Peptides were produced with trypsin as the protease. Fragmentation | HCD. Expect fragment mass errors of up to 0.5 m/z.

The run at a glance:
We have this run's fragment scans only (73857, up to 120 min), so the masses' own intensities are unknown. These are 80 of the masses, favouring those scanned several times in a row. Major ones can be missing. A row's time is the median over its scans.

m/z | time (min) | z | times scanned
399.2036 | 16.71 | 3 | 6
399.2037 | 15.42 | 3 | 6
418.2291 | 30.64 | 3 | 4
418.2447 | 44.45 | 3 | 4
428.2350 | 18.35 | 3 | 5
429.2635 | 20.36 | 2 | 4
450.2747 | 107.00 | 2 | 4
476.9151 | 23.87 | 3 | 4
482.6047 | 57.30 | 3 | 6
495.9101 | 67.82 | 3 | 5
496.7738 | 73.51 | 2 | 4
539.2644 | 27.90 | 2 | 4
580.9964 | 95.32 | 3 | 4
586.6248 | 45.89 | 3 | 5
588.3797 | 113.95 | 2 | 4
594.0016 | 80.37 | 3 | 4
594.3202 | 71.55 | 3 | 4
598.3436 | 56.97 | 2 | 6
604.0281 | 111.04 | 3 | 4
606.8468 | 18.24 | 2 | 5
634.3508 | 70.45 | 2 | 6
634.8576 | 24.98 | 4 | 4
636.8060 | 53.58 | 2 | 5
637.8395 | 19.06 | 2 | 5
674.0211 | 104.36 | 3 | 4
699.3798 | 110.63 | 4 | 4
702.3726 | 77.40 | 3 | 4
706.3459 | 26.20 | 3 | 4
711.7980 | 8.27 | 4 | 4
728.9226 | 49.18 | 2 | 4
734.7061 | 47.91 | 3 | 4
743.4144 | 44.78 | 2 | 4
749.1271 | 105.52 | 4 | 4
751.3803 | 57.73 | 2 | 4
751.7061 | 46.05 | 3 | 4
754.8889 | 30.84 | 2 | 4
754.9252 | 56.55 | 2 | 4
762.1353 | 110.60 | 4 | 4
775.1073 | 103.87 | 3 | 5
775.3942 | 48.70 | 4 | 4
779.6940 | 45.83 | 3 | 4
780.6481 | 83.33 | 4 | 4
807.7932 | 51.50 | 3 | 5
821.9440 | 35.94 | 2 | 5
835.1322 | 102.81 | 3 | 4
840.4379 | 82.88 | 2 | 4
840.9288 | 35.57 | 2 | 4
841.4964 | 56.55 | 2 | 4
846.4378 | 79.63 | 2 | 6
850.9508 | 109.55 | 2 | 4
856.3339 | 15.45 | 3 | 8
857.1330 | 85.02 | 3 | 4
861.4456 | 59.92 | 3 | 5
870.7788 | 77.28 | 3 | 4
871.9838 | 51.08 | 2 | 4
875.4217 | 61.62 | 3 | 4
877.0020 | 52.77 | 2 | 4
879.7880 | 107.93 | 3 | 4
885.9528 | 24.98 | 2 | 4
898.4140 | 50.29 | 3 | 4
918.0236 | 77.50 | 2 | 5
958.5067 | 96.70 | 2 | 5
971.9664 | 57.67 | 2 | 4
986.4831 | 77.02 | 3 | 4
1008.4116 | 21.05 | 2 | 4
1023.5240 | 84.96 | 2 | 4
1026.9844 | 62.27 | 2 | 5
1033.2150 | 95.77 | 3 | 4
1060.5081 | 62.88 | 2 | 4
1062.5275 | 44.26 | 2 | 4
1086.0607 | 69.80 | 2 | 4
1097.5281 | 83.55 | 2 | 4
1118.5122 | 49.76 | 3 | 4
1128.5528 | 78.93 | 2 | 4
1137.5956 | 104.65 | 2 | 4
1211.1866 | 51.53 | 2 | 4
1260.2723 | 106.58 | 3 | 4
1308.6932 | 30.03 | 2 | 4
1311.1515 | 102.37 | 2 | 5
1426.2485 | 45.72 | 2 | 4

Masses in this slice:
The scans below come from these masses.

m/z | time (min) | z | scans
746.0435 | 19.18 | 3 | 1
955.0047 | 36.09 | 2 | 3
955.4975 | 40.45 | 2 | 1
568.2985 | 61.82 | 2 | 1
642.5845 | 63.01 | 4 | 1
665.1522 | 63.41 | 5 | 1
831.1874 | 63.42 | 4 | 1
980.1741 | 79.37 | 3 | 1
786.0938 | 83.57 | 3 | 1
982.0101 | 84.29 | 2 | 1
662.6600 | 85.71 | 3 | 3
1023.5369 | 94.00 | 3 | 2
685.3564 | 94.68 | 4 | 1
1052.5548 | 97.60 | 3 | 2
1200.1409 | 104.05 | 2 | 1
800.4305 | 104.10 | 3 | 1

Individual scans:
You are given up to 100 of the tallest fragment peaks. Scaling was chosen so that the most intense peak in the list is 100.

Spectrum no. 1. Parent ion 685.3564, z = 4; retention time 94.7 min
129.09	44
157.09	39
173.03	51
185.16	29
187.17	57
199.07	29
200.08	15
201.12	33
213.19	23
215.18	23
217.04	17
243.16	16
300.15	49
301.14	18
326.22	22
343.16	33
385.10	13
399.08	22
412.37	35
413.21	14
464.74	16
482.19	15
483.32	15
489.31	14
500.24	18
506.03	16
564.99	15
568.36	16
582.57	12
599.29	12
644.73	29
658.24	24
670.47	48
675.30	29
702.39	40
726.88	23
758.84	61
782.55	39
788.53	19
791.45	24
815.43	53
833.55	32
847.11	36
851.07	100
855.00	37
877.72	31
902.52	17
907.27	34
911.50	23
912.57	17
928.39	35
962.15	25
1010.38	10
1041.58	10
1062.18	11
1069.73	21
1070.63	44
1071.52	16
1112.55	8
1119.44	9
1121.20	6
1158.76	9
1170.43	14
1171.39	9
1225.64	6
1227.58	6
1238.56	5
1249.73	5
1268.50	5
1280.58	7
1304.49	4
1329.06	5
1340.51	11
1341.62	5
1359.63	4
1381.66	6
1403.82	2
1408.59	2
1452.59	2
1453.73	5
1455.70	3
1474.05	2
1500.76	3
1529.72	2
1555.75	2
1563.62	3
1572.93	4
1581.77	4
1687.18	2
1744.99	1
First choice: GELVTVSETLQQILENHDYPQPVK picked at isotope +1, 0.80; GELVTVSETLQQILEN[+0.9840]HDYPQPVK, 0.05
Peak annotations under the best match:
| m/z | ion |
|---|---|
| 129.09 | y1-18 |
| 187.17 | b2 |
| 300.15 | b3 |
| 326.22 | y3-17 |
| 343.16 | y3 |
| 399.08 | b4 |
| 482.19 | b5-18 |
| 500.24 | b5 |
| 568.36 | y5 |
| 599.29 | b6 |
| 670.47 | y11^2 |
| 726.88 | y12^2 |
| 815.43 | b8 |
| 855.00 | y14^2 |
| 877.72 | b16^2 |
| 902.52 | y15-18^2 |
| 911.50 | y15^2 |
| 962.15 | y16^2 |
| 1119.44 | y19^2 |
| 1170.43 | y20^2 |
| 1268.50 | b12-17 |
| 1340.51 | y23^2 |
| 1381.66 | b13-17 |
| 1452.59 | y12 |

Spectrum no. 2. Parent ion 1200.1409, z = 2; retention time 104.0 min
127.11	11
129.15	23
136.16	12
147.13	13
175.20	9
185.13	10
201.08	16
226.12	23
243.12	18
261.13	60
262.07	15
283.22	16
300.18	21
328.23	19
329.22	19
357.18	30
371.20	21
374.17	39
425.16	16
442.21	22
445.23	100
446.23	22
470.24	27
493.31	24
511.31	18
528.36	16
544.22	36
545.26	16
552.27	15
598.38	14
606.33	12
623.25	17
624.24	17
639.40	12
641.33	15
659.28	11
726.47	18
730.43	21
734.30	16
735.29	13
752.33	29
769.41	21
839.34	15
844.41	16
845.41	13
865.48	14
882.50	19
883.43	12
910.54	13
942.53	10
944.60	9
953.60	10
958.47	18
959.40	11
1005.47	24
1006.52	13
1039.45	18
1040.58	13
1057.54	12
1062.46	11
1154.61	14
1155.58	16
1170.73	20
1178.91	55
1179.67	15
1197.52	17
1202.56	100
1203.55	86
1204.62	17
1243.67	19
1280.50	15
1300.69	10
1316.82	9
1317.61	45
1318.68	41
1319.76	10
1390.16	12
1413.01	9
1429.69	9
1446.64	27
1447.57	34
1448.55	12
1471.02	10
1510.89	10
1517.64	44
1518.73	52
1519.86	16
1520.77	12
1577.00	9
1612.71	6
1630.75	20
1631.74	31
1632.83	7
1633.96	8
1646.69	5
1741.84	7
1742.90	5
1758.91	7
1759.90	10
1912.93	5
First choice: ISLGVK[+43.0058]QLAEDPFNNWVALNK, 0.90
Peak annotations:
| m/z | ion |
|---|---|
| 129.15 | y1-18 |
| 147.13 | y1 |
| 201.08 | b2 |
| 243.12 | y2-18 |
| 261.13 | y2 |
| 357.18 | y3-17 |
| 371.20 | b4 |
| 374.17 | y3 |
| 442.21 | a5 |
| 445.23 | y4 |
| 446.23 | y4 13C |
| 470.24 | b5 |
| 544.22 | y5 |
| 545.26 | y5 13C |
| 623.25 | b6-18 |
| 641.33 | b6 |
| 659.28 | y11^2 |
| 730.43 | y6 |
| 752.33 | b7-17 |
| 769.41 | b7 |
| 844.41 | y7 |
| 865.48 | b8-17 |
| 882.50 | b8 |
| 883.43 | b8 13C |
| 953.60 | b9 |
| 958.47 | y8 |
| 959.40 | y8 13C |
| 1197.52 | b11 |
| 1202.56 | y10 |
| 1203.55 | y10 13C |
| 1317.61 | y11 |
| 1318.68 | y11 13C |
| 1446.64 | y12 |
| 1517.64 | y13 |
| 1518.73 | y13 13C |
| 1612.71 | y14-18 |
| 1630.75 | y14 |
| 1741.84 | y15-17 |
| 1742.90 | y15-17 13C |
| 1758.91 | y15 |
| 1912.93 | y16-17 |

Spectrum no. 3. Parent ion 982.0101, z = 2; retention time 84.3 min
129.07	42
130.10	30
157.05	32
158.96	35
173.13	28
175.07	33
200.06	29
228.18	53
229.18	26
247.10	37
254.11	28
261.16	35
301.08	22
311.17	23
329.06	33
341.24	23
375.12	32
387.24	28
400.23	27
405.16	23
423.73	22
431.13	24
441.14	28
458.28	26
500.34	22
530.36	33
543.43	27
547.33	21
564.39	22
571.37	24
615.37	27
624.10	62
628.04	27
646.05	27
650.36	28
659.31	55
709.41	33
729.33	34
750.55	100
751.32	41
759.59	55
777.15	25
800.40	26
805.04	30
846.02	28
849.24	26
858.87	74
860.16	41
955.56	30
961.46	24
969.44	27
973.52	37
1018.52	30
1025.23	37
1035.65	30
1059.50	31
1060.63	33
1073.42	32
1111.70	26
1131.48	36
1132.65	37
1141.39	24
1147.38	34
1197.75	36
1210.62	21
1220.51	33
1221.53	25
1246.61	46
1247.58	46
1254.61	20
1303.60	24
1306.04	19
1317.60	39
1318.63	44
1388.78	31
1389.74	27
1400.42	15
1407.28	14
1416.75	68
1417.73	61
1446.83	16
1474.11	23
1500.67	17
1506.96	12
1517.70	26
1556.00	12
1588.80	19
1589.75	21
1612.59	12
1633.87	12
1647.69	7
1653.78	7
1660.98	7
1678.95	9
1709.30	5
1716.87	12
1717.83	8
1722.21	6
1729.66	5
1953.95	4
First choice: LFGSIGTRDIADAVTAAGVE, 0.99
Peak annotations:
| m/z | ion |
|---|---|
| 247.10 | y2 |
| 261.16 | b2 |
| 301.08 | b3-17 |
| 375.12 | y4 |
| 387.24 | b4-18 |
| 405.16 | b4 |
| 500.34 | b5-18 |
| 547.33 | y6 or a6 |
| 759.59 | b15^2 |
| 858.87 | b18^2 |
| 1060.63 | b10 |
| 1131.48 | y12 |
| 1246.61 | b12 |
| 1317.60 | b13 |
| 1388.78 | y14 |
| 1389.74 | y14 13C |
| 1416.75 | b14 |
| 1417.73 | b14 13C |
| 1500.67 | b15-17 |
| 1517.70 | b15 |
| 1588.80 | b16 |
| 1589.75 | b16 13C |
| 1716.87 | b18 |
| 1717.83 | b18 13C |

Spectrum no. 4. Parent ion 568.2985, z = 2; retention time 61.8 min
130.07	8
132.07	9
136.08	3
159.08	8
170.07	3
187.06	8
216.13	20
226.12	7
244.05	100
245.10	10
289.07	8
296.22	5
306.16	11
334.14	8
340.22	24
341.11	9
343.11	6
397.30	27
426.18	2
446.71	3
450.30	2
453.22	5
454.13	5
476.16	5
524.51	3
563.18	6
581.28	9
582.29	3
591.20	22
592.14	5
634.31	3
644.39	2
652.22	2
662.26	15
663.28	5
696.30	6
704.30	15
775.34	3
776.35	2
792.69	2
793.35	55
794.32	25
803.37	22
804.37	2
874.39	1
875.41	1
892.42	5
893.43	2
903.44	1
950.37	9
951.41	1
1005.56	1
First choice: GWVPDGAIHAI, 0.99
Peak annotations:
| m/z | ion |
|---|---|
| 132.07 | y1 |
| 159.08 | imm(W) |
| 216.13 | a2 |
| 226.12 | b2-18 |
| 244.05 | b2 |
| 340.22 | y3 |
| 343.11 | b3 |
| 397.30 | y8^2 |
| 446.71 | y9^2 |
| 453.22 | y4 |
| 581.28 | y6 |
| 582.29 | y6 13C |
| 696.30 | y7 |
| 775.34 | y8-18 |
| 776.35 | y8-18 13C |
| 793.35 | y8 |
| 794.32 | y8 13C |
| 874.39 | y9-18 |
| 892.42 | y9 |
| 893.43 | y9 13C |

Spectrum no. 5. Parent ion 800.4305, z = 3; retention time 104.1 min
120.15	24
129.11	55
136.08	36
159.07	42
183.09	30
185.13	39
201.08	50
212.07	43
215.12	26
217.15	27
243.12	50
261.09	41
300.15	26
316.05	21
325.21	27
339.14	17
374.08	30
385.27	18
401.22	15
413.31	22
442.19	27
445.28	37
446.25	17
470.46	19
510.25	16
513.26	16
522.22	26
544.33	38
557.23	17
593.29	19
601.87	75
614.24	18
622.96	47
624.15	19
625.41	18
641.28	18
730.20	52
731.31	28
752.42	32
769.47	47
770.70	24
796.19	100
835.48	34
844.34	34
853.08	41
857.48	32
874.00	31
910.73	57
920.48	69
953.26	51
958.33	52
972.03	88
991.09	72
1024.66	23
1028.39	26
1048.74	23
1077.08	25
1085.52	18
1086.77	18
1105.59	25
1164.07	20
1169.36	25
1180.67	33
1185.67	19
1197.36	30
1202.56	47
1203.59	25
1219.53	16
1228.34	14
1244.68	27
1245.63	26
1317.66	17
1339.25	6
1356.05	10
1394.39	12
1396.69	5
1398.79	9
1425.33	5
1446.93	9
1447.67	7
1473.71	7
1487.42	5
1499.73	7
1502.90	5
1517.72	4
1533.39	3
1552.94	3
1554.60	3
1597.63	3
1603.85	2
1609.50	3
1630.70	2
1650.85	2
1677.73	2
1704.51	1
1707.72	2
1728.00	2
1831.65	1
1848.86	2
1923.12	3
Same neutral mass as scan 2, in a different charge state and at about the same time. The peaks in common include scan 2's y5, y6, y7, y8, y10, y11, y13 and y14.
First choice: ISLGVK[+43.0058]QLAEDPFNNWVALNK, 0.55
Peak annotations:
| m/z | ion |
|---|---|
| 120.15 | imm(F) |
| 129.11 | y1-18 |
| 159.07 | imm(W) |
| 183.09 | b2-18 |
| 201.08 | b2 |
| 243.12 | y2-18 |
| 261.09 | y2 |
| 374.08 | y3 |
| 385.27 | b7^2 |
| 442.19 | a5 or b8^2 |
| 445.28 | y4 |
| 470.46 | b5 |
| 544.33 | y5 |
| 601.87 | y10^2 |
| 641.28 | b6 |
| 730.20 | y6 |
| 731.31 | y6 13C |
| 752.42 | b7-17 |
| 769.47 | b7 |
| 835.48 | b15^2 |
| 844.34 | y7 |
| 958.33 | y8 |
| 1105.59 | y9 |
| 1197.36 | b11 |
| 1202.56 | y10 |
| 1203.59 | y10 13C |
| 1317.66 | y11 |
| 1499.73 | y13-18 |
| 1517.72 | y13 |
| 1630.70 | y14 |

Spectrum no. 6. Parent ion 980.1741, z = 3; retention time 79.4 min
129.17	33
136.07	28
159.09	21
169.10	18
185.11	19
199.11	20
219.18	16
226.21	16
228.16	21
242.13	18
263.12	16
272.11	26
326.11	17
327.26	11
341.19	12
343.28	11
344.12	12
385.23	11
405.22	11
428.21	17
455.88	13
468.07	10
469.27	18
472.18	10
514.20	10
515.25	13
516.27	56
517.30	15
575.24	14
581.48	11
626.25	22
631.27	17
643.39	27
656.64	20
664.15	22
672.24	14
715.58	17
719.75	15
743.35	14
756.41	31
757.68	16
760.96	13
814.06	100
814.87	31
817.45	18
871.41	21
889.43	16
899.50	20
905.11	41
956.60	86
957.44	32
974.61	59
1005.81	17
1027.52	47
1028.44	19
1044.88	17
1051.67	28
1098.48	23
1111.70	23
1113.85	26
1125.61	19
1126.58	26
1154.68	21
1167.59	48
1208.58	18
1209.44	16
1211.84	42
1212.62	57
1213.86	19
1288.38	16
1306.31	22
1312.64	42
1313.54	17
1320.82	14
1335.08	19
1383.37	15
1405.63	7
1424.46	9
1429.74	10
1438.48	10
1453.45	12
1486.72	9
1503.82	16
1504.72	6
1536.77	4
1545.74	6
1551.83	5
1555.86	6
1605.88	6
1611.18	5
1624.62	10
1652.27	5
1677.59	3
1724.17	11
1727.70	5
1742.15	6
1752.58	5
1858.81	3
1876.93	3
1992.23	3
First choice: VNRDNISLDLGN[+0.9840]NAEAVILREDMLPR, 0.80
Peak annotations:
| m/z | ion |
|---|---|
| 272.11 | y2 |
| 385.23 | y3 |
| 514.20 | b9^2 |
| 515.25 | y8^2 |
| 516.27 | y4 |
| 517.30 | y4 13C |
| 581.48 | y15^3 |
| 631.27 | y5 |
| 743.35 | y6-17 or y20^3 |
| 814.06 | y14^2 or b15^2 |
| 871.41 | y15^2 |
| 956.60 | y17^2 |
| 1027.52 | b9 |
| 1028.44 | b9 13C |
| 1125.61 | y9-17 |
| 1154.68 | b21^2 |
| 1211.84 | b22^2 |
| 1312.64 | b12 or y11 |

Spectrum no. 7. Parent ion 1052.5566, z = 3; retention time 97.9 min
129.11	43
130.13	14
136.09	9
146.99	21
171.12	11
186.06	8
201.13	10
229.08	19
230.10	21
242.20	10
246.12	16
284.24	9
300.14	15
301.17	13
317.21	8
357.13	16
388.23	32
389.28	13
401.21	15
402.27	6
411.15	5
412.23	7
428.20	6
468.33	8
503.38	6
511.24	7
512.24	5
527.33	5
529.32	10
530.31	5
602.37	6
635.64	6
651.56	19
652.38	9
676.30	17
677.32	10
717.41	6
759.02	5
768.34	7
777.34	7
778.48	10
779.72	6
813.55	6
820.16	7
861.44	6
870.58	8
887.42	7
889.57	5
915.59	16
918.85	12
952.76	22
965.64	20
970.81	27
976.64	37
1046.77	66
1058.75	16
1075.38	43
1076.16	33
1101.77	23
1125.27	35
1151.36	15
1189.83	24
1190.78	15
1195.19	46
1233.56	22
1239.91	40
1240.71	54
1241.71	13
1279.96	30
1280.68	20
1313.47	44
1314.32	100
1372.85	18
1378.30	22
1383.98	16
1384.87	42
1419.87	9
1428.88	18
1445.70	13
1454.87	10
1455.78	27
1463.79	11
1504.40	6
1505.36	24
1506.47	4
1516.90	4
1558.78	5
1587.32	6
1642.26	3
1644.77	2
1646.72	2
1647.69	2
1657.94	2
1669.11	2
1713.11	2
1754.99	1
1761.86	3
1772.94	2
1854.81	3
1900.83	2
First choice: VALQDAGLSVSDINDVILVGGQ[+0.9840]TRMPMVQK, 0.85; VALQDAGLSVSDINDVILVGGQ[+0.9840]TRMPMQVK, 0.05
Peak annotations under the best match:
| m/z | ion |
|---|---|
| 129.11 | y1-18 |
| 146.99 | y1 |
| 171.12 | b2 |
| 284.24 | b3 |
| 357.13 | y3-17 |
| 412.23 | b4 |
| 527.33 | b5 |
| 602.37 | y5 |
| 768.34 | b8 |
| 887.42 | y16^2 |
| 889.57 | y7 |
| 915.59 | y26^3 |
| 1046.77 | prec-18^3 |
| 1101.77 | y20^2 |
| 1125.27 | b23-18^2 |
| 1151.36 | y21^2 |
| 1233.56 | y11 |
| 1279.96 | y24^2 |
| 1372.85 | y26^2 |
| 1445.70 | y13 |
| 1505.36 | b29^2 |
| 1558.78 | y14 |
| 1657.94 | y15 |
| 1772.94 | y16 |

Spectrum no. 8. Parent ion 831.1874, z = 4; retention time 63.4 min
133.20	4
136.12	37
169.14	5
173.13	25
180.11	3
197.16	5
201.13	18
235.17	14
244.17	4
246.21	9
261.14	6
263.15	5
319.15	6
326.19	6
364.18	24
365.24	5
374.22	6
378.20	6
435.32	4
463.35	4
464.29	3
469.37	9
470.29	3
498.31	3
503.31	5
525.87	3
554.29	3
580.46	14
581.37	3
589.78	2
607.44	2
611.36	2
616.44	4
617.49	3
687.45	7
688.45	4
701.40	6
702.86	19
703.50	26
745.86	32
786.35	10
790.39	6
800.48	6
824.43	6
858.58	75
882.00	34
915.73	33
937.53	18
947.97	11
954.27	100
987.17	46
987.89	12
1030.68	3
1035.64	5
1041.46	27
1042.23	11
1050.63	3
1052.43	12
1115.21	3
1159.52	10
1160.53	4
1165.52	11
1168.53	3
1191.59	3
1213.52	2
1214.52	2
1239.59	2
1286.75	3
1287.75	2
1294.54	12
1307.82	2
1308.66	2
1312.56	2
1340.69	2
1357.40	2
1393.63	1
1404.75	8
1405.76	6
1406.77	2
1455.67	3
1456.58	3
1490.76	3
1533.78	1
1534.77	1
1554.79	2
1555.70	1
First choice: SLYVDTAPMRGQIQDIEPEQIHLAIKEAR, 0.98
Peak annotations:
| m/z | ion |
|---|---|
| 136.12 | imm(Y) |
| 173.13 | a2 |
| 201.13 | b2 |
| 246.21 | y2 |
| 364.18 | b3 |
| 365.24 | b3 13C |
| 463.35 | b4 |
| 469.37 | y8^2 |
| 503.31 | y4 |
| 525.87 | y9^2 |
| 616.44 | y5 |
| 687.45 | y6 |
| 688.45 | y6 13C |
| 702.86 | y12^2 |
| 800.48 | y7 |
| 858.58 | y22^3 |
| 915.73 | y24^3 |
| 937.53 | y8 |
| 947.97 | y25-18^3 |
| 954.27 | y25^3 |
| 987.17 | y26^3 |
| 1041.46 | y27^3 |
| 1050.63 | y9 |
| 1191.59 | b11 |
| 1286.75 | y22^2 |
| 1307.82 | y11 |
| 1308.66 | y11 13C |
| 1404.75 | y12 |
| 1405.76 | y12 13C |
| 1533.78 | y13 |
| 1534.77 | y13 13C |

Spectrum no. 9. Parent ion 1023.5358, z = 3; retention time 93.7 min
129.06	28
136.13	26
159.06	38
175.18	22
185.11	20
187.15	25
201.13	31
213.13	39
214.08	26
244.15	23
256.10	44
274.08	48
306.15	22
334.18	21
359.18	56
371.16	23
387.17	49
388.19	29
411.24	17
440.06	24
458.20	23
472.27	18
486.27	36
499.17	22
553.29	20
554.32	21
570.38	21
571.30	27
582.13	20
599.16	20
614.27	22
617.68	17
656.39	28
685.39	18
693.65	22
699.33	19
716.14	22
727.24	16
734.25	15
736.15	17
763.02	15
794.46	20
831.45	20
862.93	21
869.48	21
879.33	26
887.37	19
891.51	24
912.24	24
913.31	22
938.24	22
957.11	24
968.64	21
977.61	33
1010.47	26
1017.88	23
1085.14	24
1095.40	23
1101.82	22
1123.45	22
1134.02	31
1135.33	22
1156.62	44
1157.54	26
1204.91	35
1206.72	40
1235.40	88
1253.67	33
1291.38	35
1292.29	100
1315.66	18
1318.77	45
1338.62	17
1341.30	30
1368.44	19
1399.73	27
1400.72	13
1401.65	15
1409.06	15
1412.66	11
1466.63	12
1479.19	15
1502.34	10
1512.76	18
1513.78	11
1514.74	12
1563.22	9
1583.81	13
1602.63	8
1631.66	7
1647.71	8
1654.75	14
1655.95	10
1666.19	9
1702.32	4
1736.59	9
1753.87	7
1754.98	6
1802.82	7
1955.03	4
First choice: GTDIVLGGSWQAEVAALENPTAEQIEKIK picked at isotope +1, 0.80; GTDIVLGGSWQ[+0.9840]AEVAALENPTAEQIEKIK, 0.05
Peak annotations under the best match:
| m/z | ion |
|---|---|
| 129.06 | y1-18 |
| 256.10 | b3-18 |
| 274.08 | b3 |
| 359.18 | a4 |
| 387.17 | b4 |
| 458.20 | a5 |
| 486.27 | b5 |
| 571.30 | a6 |
| 656.39 | b7 |
| 685.39 | a8 |
| 869.48 | y7-18 |
| 887.37 | y7 |
| 977.61 | y18^2 |
| 1156.62 | y10 |
| 1157.54 | y10 13C |
| 1206.72 | y22^2 |
| 1235.40 | y23^2 |
| 1253.67 | y11-17 |
| 1291.38 | y24^2 |
| 1341.30 | y25^2 |
| 1399.73 | y12 |
| 1400.72 | y12 13C |
| 1512.76 | y13 |
| 1513.78 | y13 13C |
| 1583.81 | y14 |
| 1654.75 | y15 |
| 1655.95 | y15 13C |
| 1753.87 | y16 |
| 1754.98 | y16 13C |

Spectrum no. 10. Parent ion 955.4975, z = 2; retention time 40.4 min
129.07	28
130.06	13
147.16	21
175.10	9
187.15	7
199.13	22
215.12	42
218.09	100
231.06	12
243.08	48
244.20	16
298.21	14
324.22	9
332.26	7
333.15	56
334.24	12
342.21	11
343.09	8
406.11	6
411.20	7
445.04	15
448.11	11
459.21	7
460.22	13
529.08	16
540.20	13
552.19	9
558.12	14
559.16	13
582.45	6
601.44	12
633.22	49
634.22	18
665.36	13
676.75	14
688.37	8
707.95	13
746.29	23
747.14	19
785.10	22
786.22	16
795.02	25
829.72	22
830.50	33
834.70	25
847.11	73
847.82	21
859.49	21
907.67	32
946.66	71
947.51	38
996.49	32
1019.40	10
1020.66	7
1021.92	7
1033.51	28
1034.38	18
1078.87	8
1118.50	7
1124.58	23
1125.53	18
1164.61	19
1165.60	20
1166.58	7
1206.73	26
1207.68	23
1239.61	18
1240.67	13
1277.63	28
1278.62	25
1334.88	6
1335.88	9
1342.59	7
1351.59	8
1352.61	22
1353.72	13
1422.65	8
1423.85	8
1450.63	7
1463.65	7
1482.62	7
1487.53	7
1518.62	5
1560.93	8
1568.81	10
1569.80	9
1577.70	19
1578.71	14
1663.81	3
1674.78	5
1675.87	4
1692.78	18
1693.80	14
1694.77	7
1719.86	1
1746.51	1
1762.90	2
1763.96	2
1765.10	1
First choice: EIVSELDKHIIGQDN[+0.9840]AK, 0.99
Peak annotations:
| m/z | ion |
|---|---|
| 129.07 | y1-18 |
| 147.16 | y1 |
| 215.12 | a2 |
| 218.09 | y2 |
| 243.08 | b2 |
| 324.22 | b3-18 |
| 333.15 | y3 |
| 342.21 | b3 |
| 411.20 | b4-18 |
| 448.11 | y4 |
| 540.20 | b5-18 |
| 558.12 | b5 |
| 633.22 | y6 |
| 634.22 | y6 13C |
| 676.75 | y12^2 |
| 746.29 | y7 |
| 785.10 | y14^2 |
| 847.11 | b15^2 |
| 859.49 | y8 |
| 946.66 | prec-18^2 |
| 996.49 | y9 |
| 1033.51 | b9-18 |
| 1034.38 | b9-18 13C |
| 1124.58 | y10 |
| 1125.53 | y10 13C |
| 1164.61 | b10 |
| 1239.61 | y11 |
| 1240.67 | y11 13C |
| 1277.63 | b11 |
| 1278.62 | b11 13C |
| 1352.61 | y12 |
| 1353.72 | y12 13C |
| 1463.65 | y13-18 |
| 1568.81 | y14 |
| 1569.80 | y14 13C |
| 1577.70 | b14 |
| 1578.71 | b14 13C |
| 1674.78 | b15-18 |
| 1692.78 | b15 |
| 1693.80 | b15 13C |
| 1762.90 | y16-18 |

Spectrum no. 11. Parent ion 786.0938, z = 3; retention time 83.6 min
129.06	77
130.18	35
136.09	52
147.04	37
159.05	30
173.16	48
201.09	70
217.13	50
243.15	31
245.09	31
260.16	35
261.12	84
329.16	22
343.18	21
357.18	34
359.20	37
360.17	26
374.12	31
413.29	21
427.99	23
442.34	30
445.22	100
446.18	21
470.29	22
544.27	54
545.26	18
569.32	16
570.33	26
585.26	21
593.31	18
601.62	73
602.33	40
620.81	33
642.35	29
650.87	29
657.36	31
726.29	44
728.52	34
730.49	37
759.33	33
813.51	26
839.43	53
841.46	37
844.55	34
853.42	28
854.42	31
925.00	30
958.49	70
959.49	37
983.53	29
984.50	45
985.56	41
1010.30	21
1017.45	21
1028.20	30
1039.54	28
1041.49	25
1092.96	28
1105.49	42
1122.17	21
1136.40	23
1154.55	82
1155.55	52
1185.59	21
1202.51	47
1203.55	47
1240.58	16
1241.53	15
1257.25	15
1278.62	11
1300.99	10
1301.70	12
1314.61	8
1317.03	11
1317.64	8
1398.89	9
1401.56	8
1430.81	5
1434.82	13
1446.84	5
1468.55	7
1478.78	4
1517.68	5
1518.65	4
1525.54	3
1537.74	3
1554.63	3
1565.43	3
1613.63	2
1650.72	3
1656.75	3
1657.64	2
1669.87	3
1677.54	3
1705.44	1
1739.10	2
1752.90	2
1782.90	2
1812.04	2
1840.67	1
Relative to scan 2, this peptide measures about 43.01 Da lighter. The peaks in common include scan 2's y4, y5, y6, y7, y8, y10, y11 and y13. Shifted by that mass: that scan's b7 to 726.29, b8 to 839.43, b11 to 1154.55.
First choice: ISLGVKQLAEDPFNNWVALNK, 0.99
Peak annotations:
| m/z | ion |
|---|---|
| 129.06 | y1-18 |
| 147.04 | y1 |
| 159.05 | imm(W) |
| 173.16 | a2 |
| 201.09 | b2 |
| 243.15 | y2-18 |
| 261.12 | y2 |
| 343.18 | a4 |
| 374.12 | y3 |
| 445.22 | y4 |
| 446.18 | y4 13C |
| 470.29 | b5 |
| 544.27 | y5 |
| 545.26 | y5 13C |
| 569.32 | b11-17^2 or b11-18^2 |
| 570.33 | a6 |
| 601.62 | y10^2 |
| 726.29 | b7 |
| 730.49 | y6 |
| 759.33 | y13^2 |
| 839.43 | b8 |
| 844.55 | y7 |
| 958.49 | y8 |
| 959.49 | y8 13C |
| 1039.54 | b10 |
| 1105.49 | y9 |
| 1122.17 | y20^2 |
| 1154.55 | b11 |
| 1155.55 | b11 13C |
| 1202.51 | y10 |
| 1317.64 | y11 |
| 1517.68 | y13 |
| 1518.65 | y13 13C |
| 1613.63 | y14-17 |

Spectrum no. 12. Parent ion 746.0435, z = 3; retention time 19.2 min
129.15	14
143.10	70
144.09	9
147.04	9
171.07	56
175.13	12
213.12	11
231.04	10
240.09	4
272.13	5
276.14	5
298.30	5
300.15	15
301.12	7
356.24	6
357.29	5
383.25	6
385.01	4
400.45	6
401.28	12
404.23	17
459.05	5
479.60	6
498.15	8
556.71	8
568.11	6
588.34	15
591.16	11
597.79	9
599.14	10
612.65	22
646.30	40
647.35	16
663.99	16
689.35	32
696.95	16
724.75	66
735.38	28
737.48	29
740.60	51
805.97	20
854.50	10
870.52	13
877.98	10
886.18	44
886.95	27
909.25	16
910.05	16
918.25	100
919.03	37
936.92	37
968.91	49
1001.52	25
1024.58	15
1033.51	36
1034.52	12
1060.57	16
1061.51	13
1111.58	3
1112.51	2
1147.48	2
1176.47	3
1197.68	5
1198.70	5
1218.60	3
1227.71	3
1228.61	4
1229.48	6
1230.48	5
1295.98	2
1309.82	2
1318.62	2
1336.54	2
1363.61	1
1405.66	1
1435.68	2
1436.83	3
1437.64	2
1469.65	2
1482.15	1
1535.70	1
First choice: not identified

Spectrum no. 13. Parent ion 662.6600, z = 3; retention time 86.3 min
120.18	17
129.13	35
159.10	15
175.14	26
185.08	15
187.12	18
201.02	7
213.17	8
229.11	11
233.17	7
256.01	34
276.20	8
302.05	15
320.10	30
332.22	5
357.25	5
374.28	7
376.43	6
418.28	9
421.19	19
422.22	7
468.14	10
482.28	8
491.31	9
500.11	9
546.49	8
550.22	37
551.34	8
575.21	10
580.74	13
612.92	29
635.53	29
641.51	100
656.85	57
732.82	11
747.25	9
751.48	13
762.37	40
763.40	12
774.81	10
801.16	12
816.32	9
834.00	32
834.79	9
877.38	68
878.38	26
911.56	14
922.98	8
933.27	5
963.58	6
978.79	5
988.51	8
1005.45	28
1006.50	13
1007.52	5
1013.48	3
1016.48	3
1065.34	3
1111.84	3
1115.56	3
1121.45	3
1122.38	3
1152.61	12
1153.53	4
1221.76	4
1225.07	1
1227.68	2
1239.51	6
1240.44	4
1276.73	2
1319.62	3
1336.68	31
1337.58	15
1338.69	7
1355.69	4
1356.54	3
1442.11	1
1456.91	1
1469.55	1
First choice: [+43.0058]-M[+15.9949]ETTKPSFQDVLEFVR, 0.85
Peak annotations:
| m/z | ion |
|---|---|
| 120.18 | imm(F) |
| 175.14 | y1 |
| 256.01 | y2-18 |
| 302.05 | b2-18 |
| 320.10 | b2 |
| 332.22 | y5^2 |
| 374.28 | b6^2 |
| 421.19 | y3 |
| 422.22 | y3 13C |
| 482.28 | b8-18^2 |
| 491.31 | b8^2 |
| 550.22 | y4 |
| 551.34 | y4 13C |
| 612.92 | b10^2 |
| 656.85 | prec-18^3 |
| 732.82 | y12^2 |
| 747.25 | b6 |
| 762.37 | y6 |
| 763.40 | y6 13C |
| 816.32 | b7-18 |
| 834.00 | y14^2 |
| 877.38 | y7 |
| 878.38 | y7 13C |
| 1005.45 | y8 |
| 1006.50 | y8 13C |
| 1152.61 | y9 |
| 1153.53 | y9 13C |
| 1239.51 | y10 |
| 1240.44 | y10 13C |
| 1319.62 | y11-17 |
| 1336.68 | y11 |
| 1337.58 | y11 13C |

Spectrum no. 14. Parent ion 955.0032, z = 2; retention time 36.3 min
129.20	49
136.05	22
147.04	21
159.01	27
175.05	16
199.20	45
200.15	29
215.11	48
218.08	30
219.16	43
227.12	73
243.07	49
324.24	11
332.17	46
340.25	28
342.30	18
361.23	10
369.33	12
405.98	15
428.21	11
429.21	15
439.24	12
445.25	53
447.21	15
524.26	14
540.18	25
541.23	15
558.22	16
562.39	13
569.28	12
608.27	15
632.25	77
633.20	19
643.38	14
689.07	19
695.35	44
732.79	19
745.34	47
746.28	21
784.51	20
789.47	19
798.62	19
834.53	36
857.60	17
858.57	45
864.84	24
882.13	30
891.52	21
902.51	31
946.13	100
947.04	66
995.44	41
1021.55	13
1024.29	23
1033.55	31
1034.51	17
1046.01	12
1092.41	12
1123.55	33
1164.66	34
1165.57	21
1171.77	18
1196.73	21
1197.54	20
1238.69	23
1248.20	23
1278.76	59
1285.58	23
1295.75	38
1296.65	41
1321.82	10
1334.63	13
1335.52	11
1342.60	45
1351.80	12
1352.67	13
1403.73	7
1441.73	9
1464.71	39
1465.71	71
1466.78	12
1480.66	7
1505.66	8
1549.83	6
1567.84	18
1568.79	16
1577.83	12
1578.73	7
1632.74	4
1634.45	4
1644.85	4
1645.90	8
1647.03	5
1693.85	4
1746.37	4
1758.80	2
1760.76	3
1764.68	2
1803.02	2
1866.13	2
Relative to scan 10, this peptide measures about 0.99 Da lighter. Recurring here: scan 10's b2, b3, b5, b10, b14, y1 and y2.
First choice: EIVSELDKHIIGQDNAK, 0.99
Peak annotations:
| m/z | ion |
|---|---|
| 147.04 | y1 |
| 215.11 | a2 |
| 218.08 | y2 |
| 243.07 | b2 |
| 324.24 | b3-18 |
| 332.17 | y3 |
| 342.30 | b3 |
| 429.21 | b4 |
| 447.21 | y4 |
| 540.18 | b5-18 |
| 558.22 | b5 |
| 562.39 | y10^2 |
| 632.25 | y6 |
| 633.20 | y6 13C |
| 643.38 | a6 |
| 745.34 | y7 |
| 746.28 | y7 13C |
| 784.51 | y14^2 |
| 789.47 | b14^2 |
| 858.57 | y8 |
| 882.13 | b16^2 |
| 946.13 | prec-18^2 |
| 995.44 | y9 |
| 1033.55 | b9-18 |
| 1123.55 | y10 |
| 1164.66 | b10 |
| 1165.57 | b10 13C |
| 1238.69 | y11 |
| 1334.63 | b12 or y12-17 |
| 1351.80 | y12 |
| 1480.66 | y13 |
| 1567.84 | y14 |
| 1568.79 | y14 13C |
| 1577.83 | b14 |
| 1578.73 | b14 13C |

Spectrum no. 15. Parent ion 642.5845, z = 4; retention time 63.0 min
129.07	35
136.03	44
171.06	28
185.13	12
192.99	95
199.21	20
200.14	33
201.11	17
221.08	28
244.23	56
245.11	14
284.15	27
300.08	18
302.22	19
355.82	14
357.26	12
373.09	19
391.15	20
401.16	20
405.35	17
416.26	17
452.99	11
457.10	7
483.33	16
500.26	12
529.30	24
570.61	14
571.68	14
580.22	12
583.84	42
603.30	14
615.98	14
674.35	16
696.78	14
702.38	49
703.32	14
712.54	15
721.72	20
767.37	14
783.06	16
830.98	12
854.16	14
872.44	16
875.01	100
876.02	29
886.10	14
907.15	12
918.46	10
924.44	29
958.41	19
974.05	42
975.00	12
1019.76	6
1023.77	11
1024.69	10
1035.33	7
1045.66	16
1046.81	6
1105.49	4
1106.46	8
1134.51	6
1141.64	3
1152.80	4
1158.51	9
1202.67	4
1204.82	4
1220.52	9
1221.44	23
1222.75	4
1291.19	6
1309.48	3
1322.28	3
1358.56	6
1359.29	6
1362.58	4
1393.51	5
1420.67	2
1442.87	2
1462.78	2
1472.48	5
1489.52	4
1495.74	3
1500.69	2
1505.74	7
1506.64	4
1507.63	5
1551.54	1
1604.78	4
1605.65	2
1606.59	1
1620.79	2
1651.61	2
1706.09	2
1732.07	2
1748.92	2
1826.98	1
First choice: GYTSLVVVPVGHHSVEDFN[+0.9840]ATLPK, 0.90
Peak annotations:
| m/z | ion |
|---|---|
| 129.07 | y1-18 |
| 136.03 | imm(Y) |
| 192.99 | a2 |
| 221.08 | b2 |
| 244.23 | y2 |
| 357.26 | y3 |
| 391.15 | b4-18 |
| 529.30 | y5 |
| 583.84 | y16^3 |
| 603.30 | b6-18 |
| 702.38 | b7-18 |
| 703.32 | b7-18 13C |
| 767.37 | b15^2 |
| 875.01 | y16^2 |
| 924.44 | y17^2 |
| 974.05 | y18^2 |
| 1023.77 | y19^2 |
| 1035.33 | y9 |
| 1106.46 | b21^2 |
| 1134.51 | y10 |
| 1221.44 | y11 |
| 1358.56 | y12 |
| 1495.74 | y13 |
| 1651.61 | y15 |
| 1748.92 | y16 |

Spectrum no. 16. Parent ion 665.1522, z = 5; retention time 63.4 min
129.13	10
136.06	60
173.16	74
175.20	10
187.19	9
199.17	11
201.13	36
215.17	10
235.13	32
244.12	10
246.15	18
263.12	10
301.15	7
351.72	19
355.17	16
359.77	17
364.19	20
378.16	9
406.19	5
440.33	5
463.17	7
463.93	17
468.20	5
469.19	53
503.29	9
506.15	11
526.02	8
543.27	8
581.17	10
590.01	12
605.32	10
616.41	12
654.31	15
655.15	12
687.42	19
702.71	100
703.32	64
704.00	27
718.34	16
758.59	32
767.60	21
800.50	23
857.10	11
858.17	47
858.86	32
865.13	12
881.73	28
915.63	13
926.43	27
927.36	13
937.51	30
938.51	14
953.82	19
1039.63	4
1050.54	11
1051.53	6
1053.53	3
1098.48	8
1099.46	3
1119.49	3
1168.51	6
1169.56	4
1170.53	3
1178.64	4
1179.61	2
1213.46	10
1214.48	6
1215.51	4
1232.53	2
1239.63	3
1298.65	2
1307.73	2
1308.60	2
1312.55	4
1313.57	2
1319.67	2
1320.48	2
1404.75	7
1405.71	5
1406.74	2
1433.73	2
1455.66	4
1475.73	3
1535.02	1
Same neutral mass as scan 8, in a different charge state and at about the same time. The peaks in common include scan 8's y9, y9^2, y11, y12, y12^2, y22^3, y24^3 and y25^3.
First choice: SLYVDTAPMRGQIQDIEPEQIHLAIKEAR, 0.99
Peak annotations:
| m/z | ion |
|---|---|
| 136.06 | imm(Y) |
| 173.16 | a2 |
| 175.20 | y1 |
| 201.13 | b2 |
| 246.15 | y2 |
| 364.19 | b3 |
| 463.17 | b4 |
| 469.19 | y8^2 |
| 503.29 | y4 |
| 526.02 | y9^2 |
| 590.01 | y10^2 |
| 616.41 | y5 |
| 654.31 | y11^2 |
| 687.42 | y6 |
| 702.71 | y12^2 |
| 767.60 | y13^2 |
| 800.50 | y7 |
| 858.17 | y22^3 |
| 881.73 | y15^2 |
| 915.63 | y24^3 |
| 937.51 | y8 |
| 938.51 | y8 13C |
| 953.82 | y25^3 |
| 1050.54 | y9 |
| 1051.53 | y9 13C |
| 1178.64 | y10 |
| 1179.61 | y10 13C |
| 1307.73 | y11 |
| 1308.60 | y11 13C |
| 1319.67 | b12 |
| 1320.48 | b12 13C |
| 1404.75 | y12 |
| 1405.71 | y12 13C |

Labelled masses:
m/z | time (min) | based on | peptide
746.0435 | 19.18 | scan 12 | not assigned
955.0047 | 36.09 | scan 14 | EIVSELDKHIIGQDNAK
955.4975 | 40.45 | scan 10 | EIVSELDKHIIGQDN[+0.9840]AK
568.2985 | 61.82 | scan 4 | GWVPDGAIHAI
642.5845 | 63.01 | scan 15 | GYTSLVVVPVGHHSVEDFN[+0.9840]ATLPK
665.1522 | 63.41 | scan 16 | SLYVDTAPMRGQIQDIEPEQIHLAIKEAR
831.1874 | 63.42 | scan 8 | SLYVDTAPMRGQIQDIEPEQIHLAIKEAR
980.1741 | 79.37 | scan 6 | VNRDNISLDLGN[+0.9840]NAEAVILREDMLPR (uncertain)
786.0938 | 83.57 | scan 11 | ISLGVKQLAEDPFNNWVALNK
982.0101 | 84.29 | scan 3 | LFGSIGTRDIADAVTAAGVE
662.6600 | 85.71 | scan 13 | [+43.0058]-M[+15.9949]ETTKPSFQDVLEFVR
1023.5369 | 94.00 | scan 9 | GTDIVLGGSWQAEVAALENPTAEQIEKIK picked at isotope +1 (uncertain)
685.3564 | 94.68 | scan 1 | GELVTVSETLQQILENHDYPQPVK picked at isotope +1 (modification uncertain)
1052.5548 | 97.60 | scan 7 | VALQDAGLSVSDINDVILVGGQ[+0.9840]TRMPMVQK
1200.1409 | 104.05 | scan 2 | ISLGVK[+43.0058]QLAEDPFNNWVALNK
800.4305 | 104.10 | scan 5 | ISLGVK[+43.0058]QLAEDPFNNWVALNK (uncertain)